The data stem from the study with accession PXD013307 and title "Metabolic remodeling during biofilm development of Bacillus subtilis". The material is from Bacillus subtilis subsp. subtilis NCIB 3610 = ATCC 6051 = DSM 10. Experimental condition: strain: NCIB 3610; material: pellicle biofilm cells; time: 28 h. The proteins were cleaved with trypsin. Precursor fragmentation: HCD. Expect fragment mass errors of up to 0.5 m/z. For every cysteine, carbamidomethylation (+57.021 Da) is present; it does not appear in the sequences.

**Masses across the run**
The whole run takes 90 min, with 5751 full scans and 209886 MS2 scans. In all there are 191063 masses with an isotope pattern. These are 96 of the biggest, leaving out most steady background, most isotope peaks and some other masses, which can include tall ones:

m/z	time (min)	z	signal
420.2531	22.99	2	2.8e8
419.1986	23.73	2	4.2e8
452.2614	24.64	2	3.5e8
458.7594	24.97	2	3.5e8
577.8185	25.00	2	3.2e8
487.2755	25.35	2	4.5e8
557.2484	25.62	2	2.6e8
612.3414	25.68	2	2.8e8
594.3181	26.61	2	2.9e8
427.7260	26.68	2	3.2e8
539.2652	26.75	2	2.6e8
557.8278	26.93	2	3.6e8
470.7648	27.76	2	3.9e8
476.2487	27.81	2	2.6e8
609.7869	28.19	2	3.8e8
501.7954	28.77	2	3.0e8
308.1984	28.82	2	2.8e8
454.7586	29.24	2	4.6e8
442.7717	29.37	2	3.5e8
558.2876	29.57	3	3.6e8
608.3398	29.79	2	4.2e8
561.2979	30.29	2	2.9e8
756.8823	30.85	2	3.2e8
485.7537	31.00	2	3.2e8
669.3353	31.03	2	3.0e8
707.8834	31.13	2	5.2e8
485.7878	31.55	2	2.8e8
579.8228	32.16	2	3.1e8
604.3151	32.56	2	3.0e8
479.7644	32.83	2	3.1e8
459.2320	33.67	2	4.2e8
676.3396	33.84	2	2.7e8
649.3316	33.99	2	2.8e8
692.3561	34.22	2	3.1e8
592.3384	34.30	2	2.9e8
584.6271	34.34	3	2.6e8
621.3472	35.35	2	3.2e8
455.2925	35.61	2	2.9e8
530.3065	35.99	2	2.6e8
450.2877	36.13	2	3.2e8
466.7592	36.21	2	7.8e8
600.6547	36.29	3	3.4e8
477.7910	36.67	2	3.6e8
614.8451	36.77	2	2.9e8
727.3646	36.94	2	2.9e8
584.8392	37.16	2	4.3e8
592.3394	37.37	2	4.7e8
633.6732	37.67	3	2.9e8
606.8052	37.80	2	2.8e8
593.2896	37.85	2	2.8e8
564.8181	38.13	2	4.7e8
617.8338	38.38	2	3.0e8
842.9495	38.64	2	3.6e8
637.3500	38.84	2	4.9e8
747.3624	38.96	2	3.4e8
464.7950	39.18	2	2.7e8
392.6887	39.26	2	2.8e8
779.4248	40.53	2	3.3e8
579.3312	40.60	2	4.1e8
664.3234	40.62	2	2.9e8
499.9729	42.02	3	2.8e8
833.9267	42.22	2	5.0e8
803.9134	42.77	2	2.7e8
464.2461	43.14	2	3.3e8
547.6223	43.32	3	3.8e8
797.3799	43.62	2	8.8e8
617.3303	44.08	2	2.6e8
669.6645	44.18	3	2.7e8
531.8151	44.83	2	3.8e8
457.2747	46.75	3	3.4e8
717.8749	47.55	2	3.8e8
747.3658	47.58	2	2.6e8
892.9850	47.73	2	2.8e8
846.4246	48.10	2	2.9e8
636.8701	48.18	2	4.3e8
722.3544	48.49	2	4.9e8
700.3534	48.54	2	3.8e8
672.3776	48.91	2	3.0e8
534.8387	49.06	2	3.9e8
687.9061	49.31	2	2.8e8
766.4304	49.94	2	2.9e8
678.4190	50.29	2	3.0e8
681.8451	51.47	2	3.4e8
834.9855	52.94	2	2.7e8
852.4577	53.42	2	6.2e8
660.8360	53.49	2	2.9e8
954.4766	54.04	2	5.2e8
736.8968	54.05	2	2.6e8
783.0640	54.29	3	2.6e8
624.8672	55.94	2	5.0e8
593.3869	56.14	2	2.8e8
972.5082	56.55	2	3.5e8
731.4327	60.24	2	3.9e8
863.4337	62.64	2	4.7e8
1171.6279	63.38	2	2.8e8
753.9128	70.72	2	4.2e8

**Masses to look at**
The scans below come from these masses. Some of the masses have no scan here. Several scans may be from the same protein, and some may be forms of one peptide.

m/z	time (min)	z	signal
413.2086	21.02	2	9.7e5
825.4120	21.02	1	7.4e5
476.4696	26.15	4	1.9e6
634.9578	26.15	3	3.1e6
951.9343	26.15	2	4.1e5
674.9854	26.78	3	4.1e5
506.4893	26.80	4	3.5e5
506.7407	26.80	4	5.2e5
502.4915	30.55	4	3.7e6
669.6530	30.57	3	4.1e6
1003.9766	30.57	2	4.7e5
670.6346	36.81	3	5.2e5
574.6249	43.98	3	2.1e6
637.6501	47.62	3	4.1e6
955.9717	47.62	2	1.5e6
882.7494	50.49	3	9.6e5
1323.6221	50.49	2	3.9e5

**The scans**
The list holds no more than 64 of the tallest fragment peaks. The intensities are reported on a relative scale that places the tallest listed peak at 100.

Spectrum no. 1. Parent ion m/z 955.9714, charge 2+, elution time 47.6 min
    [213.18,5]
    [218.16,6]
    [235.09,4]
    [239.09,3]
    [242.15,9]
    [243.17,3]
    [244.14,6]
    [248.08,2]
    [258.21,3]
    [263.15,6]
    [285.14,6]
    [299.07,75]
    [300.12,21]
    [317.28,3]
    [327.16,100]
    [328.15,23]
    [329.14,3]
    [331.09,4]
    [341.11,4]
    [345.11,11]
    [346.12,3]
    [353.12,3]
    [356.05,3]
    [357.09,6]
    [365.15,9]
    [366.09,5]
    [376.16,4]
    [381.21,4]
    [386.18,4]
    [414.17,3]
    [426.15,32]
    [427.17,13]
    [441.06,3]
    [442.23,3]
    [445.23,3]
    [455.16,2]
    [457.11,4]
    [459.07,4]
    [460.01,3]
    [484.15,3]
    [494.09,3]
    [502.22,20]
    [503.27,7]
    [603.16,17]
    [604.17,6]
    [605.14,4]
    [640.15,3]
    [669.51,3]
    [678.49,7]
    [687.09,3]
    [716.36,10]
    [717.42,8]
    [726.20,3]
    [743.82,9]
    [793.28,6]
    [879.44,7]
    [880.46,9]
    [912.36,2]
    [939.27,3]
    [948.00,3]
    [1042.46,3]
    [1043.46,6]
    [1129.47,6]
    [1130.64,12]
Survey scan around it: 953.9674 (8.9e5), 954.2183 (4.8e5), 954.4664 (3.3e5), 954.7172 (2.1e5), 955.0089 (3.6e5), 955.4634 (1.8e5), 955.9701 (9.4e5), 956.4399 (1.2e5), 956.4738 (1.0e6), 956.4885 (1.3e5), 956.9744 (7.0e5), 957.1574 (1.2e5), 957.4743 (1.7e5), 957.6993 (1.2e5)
Annotated peaks: 327.16: b_2+ | 299.07: a_2+ | 426.15: b_3+ | 502.22: y_4+ | 603.16: y_5+ | 427.17: b_3+ 13C | 716.36: y_6+ | 743.82: y_12++ | 365.15: y_3+ | 879.44: y_7+ | 503.27: y_4+ 13C | 604.17: y_5+ 13C | 218.16: y_2+ | 1129.47: y_9+ | 1042.46: y_8+ | 484.15: y_4-H2O+
Proposed sequence: YYVLQDSYYLTHFAK
Match confidence: confident
Protein: Aminopyrimidine aminohydrolase (tenA, P25052)

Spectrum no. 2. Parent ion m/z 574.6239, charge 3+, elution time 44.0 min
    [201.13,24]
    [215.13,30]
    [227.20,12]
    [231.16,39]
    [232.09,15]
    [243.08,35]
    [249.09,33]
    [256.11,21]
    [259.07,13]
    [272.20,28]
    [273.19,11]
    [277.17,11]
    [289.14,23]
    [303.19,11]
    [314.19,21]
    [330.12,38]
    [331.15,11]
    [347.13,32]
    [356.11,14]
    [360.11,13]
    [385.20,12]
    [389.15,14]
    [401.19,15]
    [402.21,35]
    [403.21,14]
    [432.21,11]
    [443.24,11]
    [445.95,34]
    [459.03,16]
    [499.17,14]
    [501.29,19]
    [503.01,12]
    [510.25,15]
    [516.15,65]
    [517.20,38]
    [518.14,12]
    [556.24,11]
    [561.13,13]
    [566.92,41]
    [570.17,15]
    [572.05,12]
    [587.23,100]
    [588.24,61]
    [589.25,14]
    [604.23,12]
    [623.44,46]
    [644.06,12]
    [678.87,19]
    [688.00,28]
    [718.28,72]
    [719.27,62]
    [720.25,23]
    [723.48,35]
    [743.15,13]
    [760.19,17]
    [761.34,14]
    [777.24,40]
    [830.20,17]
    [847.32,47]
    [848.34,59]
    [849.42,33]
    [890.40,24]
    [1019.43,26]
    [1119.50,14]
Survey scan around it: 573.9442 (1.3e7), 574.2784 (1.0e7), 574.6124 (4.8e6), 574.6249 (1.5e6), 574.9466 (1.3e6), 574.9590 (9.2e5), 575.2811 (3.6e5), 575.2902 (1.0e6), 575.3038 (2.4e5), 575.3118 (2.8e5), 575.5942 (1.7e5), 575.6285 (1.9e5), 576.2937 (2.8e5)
Annotated peaks: 623.44: y_10++ | 566.92: y_9++ | 777.24: y_6+ | 330.12: b_3-H2O+ | 723.48: y_12++ | 445.95: y_7++ | 249.09: a_2+ | 688.00: y_11++ | 1019.43: y_8+ | 890.40: y_7+ | 760.19: y_6-NH3+ | 459.03: y_11+++ or b_4-H2O+ | 510.25: y_8++ | 389.15: y_6++ | 259.07: b_2-H2O+ | 561.13: y_4+ | 432.21: y_3+ | 277.17: b_2+ | 303.19: y_2+
Proposed sequence: EFAELLEISEEERK
Match confidence: confident
Protein: Aminopyrimidine aminohydrolase (tenA, P25052)

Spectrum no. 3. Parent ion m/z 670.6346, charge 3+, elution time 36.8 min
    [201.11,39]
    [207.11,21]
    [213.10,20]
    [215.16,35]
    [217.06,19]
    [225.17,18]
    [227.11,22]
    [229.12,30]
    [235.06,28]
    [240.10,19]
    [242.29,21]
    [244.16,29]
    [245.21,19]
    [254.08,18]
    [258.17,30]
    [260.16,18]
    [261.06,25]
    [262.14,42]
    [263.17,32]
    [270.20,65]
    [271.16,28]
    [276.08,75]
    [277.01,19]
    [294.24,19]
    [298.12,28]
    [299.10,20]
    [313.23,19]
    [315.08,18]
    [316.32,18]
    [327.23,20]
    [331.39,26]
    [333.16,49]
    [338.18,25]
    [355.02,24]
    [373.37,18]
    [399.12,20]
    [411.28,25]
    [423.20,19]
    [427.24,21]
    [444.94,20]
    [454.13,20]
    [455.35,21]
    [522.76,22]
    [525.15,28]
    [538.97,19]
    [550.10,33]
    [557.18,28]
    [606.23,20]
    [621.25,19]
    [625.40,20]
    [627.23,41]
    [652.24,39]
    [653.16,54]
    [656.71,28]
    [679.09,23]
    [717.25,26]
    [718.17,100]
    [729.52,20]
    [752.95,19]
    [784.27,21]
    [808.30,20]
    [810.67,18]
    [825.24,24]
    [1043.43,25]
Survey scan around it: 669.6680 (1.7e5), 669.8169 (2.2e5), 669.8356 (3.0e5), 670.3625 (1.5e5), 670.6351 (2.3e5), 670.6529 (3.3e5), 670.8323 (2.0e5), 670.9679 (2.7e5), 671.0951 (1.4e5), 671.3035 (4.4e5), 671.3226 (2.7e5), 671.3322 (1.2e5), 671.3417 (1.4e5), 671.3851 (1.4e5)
Annotated peaks: 718.17: y_13++ | 333.16: y_3+ | 262.14: y_2+ | 550.10: y_5+ | 244.16: y_2-H2O+ | 557.18: b_5-H2O+ | 355.02: b_3-H2O+ | 679.09: y_6+ | 808.30: y_7+
Proposed sequence: EGWSDSAIKEVEECGASR
Match confidence: confident
Protein: Aminopyrimidine aminohydrolase (tenA, P25052)

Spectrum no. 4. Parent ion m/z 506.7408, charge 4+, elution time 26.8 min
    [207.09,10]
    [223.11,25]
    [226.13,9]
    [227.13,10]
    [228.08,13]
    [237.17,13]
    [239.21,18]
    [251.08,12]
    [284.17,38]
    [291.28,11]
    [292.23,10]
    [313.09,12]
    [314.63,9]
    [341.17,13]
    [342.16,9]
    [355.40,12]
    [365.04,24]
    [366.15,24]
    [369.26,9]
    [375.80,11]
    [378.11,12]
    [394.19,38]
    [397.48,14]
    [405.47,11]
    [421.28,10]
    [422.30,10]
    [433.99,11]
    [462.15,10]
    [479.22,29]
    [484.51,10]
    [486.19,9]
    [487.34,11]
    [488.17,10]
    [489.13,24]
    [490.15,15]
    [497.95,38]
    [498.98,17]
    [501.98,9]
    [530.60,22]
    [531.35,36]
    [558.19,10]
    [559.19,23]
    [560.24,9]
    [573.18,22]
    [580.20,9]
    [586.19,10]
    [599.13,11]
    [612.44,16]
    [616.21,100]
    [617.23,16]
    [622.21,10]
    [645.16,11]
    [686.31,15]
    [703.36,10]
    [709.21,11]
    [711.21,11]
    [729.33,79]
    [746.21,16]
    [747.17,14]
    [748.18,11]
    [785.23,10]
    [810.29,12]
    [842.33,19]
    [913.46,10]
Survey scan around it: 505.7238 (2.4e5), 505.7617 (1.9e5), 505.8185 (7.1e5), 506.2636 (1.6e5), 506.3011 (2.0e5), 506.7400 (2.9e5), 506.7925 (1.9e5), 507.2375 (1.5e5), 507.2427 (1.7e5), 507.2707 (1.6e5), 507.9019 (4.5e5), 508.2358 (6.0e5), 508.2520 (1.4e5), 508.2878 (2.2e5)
Annotated peaks: 729.33: b_7+ | 531.35: b_5+ | 612.44: y_9++ | 810.29: y_6+ | 709.21: y_5+ | 622.21: y_4+
Proposed sequence: AFKPSPTAYSYTSHM[Oxidation]YR with an M+1 precursor
Match confidence: confident
Protein: Aminopyrimidine aminohydrolase (tenA, P25052)

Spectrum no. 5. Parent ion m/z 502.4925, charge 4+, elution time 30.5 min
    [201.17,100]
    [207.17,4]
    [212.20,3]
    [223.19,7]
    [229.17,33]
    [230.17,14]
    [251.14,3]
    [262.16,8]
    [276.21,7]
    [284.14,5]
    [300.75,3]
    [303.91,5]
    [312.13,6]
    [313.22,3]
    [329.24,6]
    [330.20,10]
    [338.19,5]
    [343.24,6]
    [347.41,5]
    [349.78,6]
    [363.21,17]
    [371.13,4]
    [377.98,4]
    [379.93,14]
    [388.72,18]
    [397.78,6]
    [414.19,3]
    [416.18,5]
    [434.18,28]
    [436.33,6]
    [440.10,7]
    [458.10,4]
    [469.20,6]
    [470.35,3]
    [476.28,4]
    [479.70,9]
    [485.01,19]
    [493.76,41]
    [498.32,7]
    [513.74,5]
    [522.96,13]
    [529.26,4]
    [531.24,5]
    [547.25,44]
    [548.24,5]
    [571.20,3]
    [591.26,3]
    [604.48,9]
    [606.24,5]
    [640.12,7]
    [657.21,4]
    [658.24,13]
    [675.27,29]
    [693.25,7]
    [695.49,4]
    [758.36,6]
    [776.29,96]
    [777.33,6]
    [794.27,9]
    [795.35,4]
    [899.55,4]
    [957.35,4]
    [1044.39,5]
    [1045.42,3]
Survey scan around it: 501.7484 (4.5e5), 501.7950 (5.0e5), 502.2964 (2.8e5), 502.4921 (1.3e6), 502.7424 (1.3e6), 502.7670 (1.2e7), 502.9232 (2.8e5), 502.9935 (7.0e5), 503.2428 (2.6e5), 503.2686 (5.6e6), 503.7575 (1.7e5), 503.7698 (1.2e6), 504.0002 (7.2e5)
Annotated peaks: 201.17: b_2-H2O+ | 776.29: y_6-H2O+ | 675.27: y_5-H2O+ | 522.96: y_8++ | 658.24: b_12++ | 330.20: b_3-NH3+ | 604.48: y_9++ | 479.70: y_7++ | 794.27: y_6+ | 693.25: y_5+ | 329.24: b_3-H2O+ | 469.20: y_3+ | 338.19: y_2+ | 1044.39: y_8+ | 606.24: y_4+ | 531.24: b_5+ | 957.35: y_7+ | 795.35: y_6+ 13C | 1045.42: y_8+ 13C
Proposed sequence: AFKPSPTAYSYTSHMYR
Match confidence: confident
Protein: Aminopyrimidine aminohydrolase (tenA, P25052)

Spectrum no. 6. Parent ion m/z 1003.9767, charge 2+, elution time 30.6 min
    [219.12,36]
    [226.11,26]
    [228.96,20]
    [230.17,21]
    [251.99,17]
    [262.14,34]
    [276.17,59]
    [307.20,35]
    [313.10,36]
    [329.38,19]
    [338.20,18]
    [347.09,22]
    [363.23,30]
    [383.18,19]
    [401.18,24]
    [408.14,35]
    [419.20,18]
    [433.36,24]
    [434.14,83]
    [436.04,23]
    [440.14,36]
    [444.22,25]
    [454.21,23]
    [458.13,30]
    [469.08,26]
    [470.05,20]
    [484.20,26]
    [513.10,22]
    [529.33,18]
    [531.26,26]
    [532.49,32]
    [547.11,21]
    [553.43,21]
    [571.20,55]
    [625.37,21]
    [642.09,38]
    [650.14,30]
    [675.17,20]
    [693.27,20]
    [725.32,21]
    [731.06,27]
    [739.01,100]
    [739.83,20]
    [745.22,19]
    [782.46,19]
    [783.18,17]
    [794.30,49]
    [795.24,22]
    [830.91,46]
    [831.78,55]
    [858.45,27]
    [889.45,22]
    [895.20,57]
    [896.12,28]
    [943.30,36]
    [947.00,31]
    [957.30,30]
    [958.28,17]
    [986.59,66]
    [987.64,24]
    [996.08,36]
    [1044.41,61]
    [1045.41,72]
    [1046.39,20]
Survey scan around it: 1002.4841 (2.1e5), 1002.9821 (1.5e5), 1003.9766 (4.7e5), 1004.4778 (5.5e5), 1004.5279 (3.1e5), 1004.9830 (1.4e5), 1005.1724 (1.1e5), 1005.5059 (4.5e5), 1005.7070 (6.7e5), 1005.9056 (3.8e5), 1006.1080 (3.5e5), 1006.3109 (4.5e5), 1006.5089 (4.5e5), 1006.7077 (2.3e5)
The same neutral mass as scan 5, in a different charge state and at about the same time. Shared peaks include that scan's b_5+, y_2+, y_3+, y_5+, y_6+, y_7+ and y_8+.
Annotated peaks: 739.01: y_12++ | 1044.41: y_8+ | 895.20: y_15++ | 794.30: y_6+ | 830.91: y_14++ | 219.12: b_2+ | 957.30: y_7+ | 531.26: b_5+ | 469.08: y_3+ | 444.22: b_4+ | 513.10: b_5-H2O+ | 347.09: b_3+ | 795.24: y_6+ 13C | 675.17: y_5-H2O+ | 693.27: y_5+ | 782.46: b_8-H2O+ or y_13++ | 338.20: y_2+ | 958.28: y_7+ 13C
Proposed sequence: AFKPSPTAYSYTSHMYR
Match confidence: confident
Protein: Aminopyrimidine aminohydrolase (tenA, P25052)

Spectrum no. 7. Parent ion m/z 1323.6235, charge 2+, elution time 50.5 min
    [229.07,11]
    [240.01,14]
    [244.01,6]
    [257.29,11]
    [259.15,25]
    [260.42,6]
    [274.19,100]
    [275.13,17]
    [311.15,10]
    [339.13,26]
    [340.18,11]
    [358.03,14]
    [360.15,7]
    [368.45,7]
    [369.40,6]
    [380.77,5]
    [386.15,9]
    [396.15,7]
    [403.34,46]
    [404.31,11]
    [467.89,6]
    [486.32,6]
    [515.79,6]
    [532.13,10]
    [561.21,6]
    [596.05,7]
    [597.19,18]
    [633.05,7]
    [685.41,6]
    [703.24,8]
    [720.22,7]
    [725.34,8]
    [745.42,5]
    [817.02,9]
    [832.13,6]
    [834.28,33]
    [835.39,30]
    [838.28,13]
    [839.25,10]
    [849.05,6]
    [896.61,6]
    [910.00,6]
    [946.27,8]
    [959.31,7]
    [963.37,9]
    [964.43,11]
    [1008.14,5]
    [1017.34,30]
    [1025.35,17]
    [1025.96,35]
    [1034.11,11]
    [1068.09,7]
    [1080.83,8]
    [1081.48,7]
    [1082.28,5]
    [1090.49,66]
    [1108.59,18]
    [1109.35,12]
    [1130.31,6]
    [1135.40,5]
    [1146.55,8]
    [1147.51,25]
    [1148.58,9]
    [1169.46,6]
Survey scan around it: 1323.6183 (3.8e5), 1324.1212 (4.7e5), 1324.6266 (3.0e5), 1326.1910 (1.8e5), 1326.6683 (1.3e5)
Annotated peaks: 274.19: y_2+ | 1090.49: b_9-H2O+ or y_18++ | 403.34: y_3+ | 1025.96: y_17++ | 834.28: y_7+ | 1017.34: y_9-NH3+ | 339.13: b_3+ | 1147.51: y_10+ | 597.19: b_5+ | 1108.59: b_9+ | 240.01: b_2+ | 838.28: b_7+ | 404.31: y_3+ 13C | 532.13: y_4+ | 311.15: a_3+ | 386.15: y_3-NH3+ | 1148.58: y_10+ 13C | 963.37: y_8+ | 725.34: b_6+ | 703.24: y_6-NH3+ | 946.27: y_8-NH3+ | 720.22: y_6+
Proposed sequence: [Gln->pyro-Glu]-QQVEEQINRFDELAENSTEEVR
Match confidence: confident
Protein: Aminopyrimidine aminohydrolase (tenA, P25052)

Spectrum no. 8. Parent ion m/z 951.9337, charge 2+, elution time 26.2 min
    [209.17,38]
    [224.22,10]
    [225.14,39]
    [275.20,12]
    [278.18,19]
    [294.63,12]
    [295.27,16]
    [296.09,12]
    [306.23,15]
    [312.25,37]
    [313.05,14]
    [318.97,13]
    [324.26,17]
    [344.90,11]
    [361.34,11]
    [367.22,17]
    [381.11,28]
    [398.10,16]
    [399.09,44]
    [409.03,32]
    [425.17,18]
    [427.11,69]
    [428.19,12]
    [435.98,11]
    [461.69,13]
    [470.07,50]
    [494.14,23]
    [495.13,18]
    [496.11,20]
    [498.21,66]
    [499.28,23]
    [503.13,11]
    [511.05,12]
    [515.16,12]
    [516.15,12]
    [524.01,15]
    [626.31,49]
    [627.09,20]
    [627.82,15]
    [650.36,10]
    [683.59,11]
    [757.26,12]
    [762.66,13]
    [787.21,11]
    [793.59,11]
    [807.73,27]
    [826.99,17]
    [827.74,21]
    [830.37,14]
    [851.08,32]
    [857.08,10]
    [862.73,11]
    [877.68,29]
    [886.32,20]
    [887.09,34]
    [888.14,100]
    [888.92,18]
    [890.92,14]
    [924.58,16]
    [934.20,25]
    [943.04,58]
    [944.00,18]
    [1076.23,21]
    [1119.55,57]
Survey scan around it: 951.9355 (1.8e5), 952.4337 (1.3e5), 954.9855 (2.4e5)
Annotated peaks: 427.11: b_4+ | 498.21: b_5+ | 943.04: p-H2O++ | 1119.55: y_9+ | 626.31: b_6+ | 399.09: a_4+ | 312.25: y_2+ | 851.08: y_15++ | 409.03: b_4-H2O+ | 499.28: b_5+ 13C | 496.11: y_4+ | 425.17: y_3+ | 428.19: b_4+ 13C
Proposed sequence: MASHAQGTYEAEMALHR
Match confidence: confident
Protein: Aminopyrimidine aminohydrolase (tenA, P25052)

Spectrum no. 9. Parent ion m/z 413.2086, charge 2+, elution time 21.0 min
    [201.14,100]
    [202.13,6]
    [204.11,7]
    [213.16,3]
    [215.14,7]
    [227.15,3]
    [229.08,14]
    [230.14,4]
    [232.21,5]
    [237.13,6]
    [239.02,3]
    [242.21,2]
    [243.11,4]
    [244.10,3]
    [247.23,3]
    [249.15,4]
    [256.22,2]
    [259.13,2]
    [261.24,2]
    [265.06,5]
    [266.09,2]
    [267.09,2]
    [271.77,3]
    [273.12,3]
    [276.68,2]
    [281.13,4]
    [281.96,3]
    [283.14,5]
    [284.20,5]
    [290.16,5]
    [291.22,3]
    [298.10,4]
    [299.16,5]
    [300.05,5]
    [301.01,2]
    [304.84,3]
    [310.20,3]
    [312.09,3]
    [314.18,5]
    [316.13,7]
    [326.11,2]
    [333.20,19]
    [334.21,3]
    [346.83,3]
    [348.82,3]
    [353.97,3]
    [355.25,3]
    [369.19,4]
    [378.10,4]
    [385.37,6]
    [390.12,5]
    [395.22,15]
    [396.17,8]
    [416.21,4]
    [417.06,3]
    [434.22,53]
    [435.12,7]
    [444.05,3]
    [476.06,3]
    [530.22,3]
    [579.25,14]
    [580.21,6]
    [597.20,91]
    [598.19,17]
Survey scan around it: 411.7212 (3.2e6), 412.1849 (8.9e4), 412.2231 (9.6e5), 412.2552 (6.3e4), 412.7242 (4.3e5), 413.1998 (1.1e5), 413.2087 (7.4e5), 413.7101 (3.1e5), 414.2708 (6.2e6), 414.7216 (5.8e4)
Annotated peaks: 201.14: a_2+ | 597.20: y_5+ | 434.22: y_4+ | 333.20: y_3+ | 598.19: y_5+ 13C | 579.25: y_5-H2O+ | 229.08: b_2+ | 435.12: y_4+ 13C | 232.21: y_2+ | 416.21: y_4-H2O+
Proposed sequence: DLYTTGR
Match confidence: fairly confident
Protein: Aminopyrimidine aminohydrolase (tenA, P25052)

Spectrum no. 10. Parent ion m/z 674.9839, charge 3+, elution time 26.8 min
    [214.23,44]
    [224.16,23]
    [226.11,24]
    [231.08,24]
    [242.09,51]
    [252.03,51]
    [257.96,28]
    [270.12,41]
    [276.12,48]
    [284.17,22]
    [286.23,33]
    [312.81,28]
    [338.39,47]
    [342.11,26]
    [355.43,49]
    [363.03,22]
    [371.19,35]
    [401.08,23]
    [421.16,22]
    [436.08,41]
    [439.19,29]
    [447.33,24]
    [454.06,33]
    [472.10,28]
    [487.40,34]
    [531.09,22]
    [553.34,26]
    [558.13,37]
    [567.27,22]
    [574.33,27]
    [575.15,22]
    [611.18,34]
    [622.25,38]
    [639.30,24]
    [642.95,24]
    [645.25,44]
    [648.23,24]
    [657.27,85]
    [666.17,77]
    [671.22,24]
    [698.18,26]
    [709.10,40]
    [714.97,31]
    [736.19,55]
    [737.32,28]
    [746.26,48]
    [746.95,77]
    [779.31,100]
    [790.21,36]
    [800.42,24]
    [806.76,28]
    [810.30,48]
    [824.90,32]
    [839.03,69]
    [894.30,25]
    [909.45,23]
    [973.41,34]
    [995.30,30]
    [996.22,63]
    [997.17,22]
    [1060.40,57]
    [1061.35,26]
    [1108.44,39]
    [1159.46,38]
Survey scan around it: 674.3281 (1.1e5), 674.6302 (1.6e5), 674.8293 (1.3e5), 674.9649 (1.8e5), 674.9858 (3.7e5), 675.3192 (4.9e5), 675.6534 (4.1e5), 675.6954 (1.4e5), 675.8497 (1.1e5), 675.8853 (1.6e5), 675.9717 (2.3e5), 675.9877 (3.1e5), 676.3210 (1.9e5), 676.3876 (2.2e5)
Compared with scan 5, the neutral mass is about 15.99 Da heavier. Moved by the same mass, divided by the ion's charge: scan 5's y_4+ to 622.25, y_6+ to 810.30, y_7+ to 973.41, y_7++ to 487.40, y_8+ to 1060.40.
Annotated peaks: 746.95: y_12++ | 839.03: y_14++ | 1060.40: y_8+ | 810.30: y_6+ | 622.25: y_4+ | 790.21: y_13++ | 973.41: y_7+ | 487.40: y_7++ | 1061.35: y_8+ 13C | 698.18: y_11++ | 800.42: b_8+ | 648.23: y_10++ | 401.08: b_8++ | 531.09: y_8++ or b_5+
Proposed sequence: AFKPSPTAYSYTSHM[Oxidation]YR
Match confidence: confident
Protein: Aminopyrimidine aminohydrolase (tenA, P25052)

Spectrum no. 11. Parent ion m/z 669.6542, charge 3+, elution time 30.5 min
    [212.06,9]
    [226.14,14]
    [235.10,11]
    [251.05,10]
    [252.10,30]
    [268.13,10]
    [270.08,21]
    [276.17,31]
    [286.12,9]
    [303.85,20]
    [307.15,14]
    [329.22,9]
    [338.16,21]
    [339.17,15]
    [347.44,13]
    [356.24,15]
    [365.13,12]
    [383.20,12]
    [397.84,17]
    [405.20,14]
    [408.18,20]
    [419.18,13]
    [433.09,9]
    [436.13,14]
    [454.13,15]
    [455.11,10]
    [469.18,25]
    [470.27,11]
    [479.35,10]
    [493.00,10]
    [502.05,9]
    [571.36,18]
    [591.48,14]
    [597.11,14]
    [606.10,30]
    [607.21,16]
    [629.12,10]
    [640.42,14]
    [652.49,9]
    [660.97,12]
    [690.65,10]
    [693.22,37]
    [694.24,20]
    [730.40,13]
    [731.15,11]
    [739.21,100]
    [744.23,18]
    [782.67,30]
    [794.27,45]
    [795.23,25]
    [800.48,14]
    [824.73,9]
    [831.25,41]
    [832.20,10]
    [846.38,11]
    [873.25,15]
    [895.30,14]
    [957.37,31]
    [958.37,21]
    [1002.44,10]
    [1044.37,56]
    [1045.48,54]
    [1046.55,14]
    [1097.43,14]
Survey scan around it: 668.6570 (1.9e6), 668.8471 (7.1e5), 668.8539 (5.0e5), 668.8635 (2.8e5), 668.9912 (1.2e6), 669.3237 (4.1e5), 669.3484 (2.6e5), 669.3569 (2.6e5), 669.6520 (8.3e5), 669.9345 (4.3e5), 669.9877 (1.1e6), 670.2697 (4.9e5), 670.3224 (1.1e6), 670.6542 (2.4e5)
The same neutral mass as scan 5, in a different charge state and at about the same time. Recurring here: scan 5's y_2+, y_3+, y_5+, y_6+, y_7+, y_7++ and y_8+.
Annotated peaks: 739.21: y_12++ | 1044.37: y_8+ | 794.27: y_6+ | 831.25: y_14++ | 693.22: y_5+ | 957.37: y_7+ | 469.18: y_3+ | 795.23: y_6+ 13C | 958.37: y_7+ 13C | 338.16: y_2+ | 694.24: y_5+ 13C | 895.30: y_15++ | 365.13: b_7++ | 235.10: y_3++ | 470.27: y_3+ 13C | 479.35: y_7++
Proposed sequence: AFKPSPTAYSYTSHMYR
Match confidence: confident
Protein: Aminopyrimidine aminohydrolase (tenA, P25052)

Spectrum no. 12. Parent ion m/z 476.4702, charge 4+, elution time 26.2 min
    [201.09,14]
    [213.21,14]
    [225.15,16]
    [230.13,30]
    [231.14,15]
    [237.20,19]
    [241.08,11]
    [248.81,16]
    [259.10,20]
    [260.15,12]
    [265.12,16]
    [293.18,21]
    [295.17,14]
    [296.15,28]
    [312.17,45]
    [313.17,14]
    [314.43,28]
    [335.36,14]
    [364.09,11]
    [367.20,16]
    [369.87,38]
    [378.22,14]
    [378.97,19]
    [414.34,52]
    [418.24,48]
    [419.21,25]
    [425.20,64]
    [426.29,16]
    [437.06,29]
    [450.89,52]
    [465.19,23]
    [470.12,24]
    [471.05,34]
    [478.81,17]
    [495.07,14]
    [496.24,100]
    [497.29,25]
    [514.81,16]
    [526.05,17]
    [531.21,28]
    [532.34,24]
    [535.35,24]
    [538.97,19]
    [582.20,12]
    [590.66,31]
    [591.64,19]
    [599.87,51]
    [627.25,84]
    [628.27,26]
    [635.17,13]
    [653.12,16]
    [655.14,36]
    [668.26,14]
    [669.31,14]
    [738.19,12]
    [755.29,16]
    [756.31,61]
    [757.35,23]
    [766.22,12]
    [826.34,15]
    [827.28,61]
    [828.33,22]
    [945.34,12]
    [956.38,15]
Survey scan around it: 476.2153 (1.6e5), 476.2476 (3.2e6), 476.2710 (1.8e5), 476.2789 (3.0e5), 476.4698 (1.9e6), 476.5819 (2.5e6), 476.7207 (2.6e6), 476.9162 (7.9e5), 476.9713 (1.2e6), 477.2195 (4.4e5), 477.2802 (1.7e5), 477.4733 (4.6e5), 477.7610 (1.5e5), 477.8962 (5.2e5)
Same neutral mass as scan 8, at another charge and at about the same time. Shared peaks include that scan's y_2+, y_3+ and y_4+.
Annotated peaks: 496.24: y_4+ | 627.25: y_5+ | 425.20: y_3+ | 756.31: y_6+ | 827.28: y_7+ | 414.34: y_7++ | 312.17: y_2+ | 628.27: y_5+ 13C | 497.29: y_4+ 13C | 757.35: y_6+ 13C | 465.19: b_9-H2O++ | 828.33: y_7+ 13C | 478.81: y_8++ | 426.29: y_3+ 13C | 956.38: y_8+ | 213.21: y_3++
Proposed sequence: MASHAQGTYEAEMALHR
Match confidence: confident
Protein: Aminopyrimidine aminohydrolase (tenA, P25052)

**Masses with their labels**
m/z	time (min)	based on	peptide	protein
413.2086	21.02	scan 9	DLYTTGR	tenA
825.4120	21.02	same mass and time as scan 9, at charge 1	DLYTTGR	tenA
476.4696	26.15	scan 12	MASHAQGTYEAEMALHR	tenA
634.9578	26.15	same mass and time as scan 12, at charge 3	MASHAQGTYEAEMALHR	tenA
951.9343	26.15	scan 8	MASHAQGTYEAEMALHR	tenA
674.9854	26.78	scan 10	AFKPSPTAYSYTSHM[Oxidation]YR	tenA
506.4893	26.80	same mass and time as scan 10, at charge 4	AFKPSPTAYSYTSHM[Oxidation]YR	tenA
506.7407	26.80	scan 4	AFKPSPTAYSYTSHM[Oxidation]YR with an M+1 precursor	tenA
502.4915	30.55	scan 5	AFKPSPTAYSYTSHMYR	tenA
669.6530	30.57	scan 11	AFKPSPTAYSYTSHMYR	tenA
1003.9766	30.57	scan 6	AFKPSPTAYSYTSHMYR	tenA
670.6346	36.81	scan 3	EGWSDSAIKEVEECGASR	tenA
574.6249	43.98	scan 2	EFAELLEISEEERK	tenA
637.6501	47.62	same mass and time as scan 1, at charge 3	YYVLQDSYYLTHFAK	tenA
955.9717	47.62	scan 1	YYVLQDSYYLTHFAK	tenA
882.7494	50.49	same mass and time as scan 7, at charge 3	[Gln->pyro-Glu]-QQVEEQINRFDELAENSTEEVR	tenA
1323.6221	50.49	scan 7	[Gln->pyro-Glu]-QQVEEQINRFDELAENSTEEVR	tenA

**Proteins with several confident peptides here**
- Scans 1, 2, 3, 4, 5, 6, 7, 8, 9, 10, 11 and 12: 7 peptides of Aminopyrimidine aminohydrolase (tenA, P25052). These scans cover residues 39-53, 64-118, 170-191 and 216-233 of its 236 residues.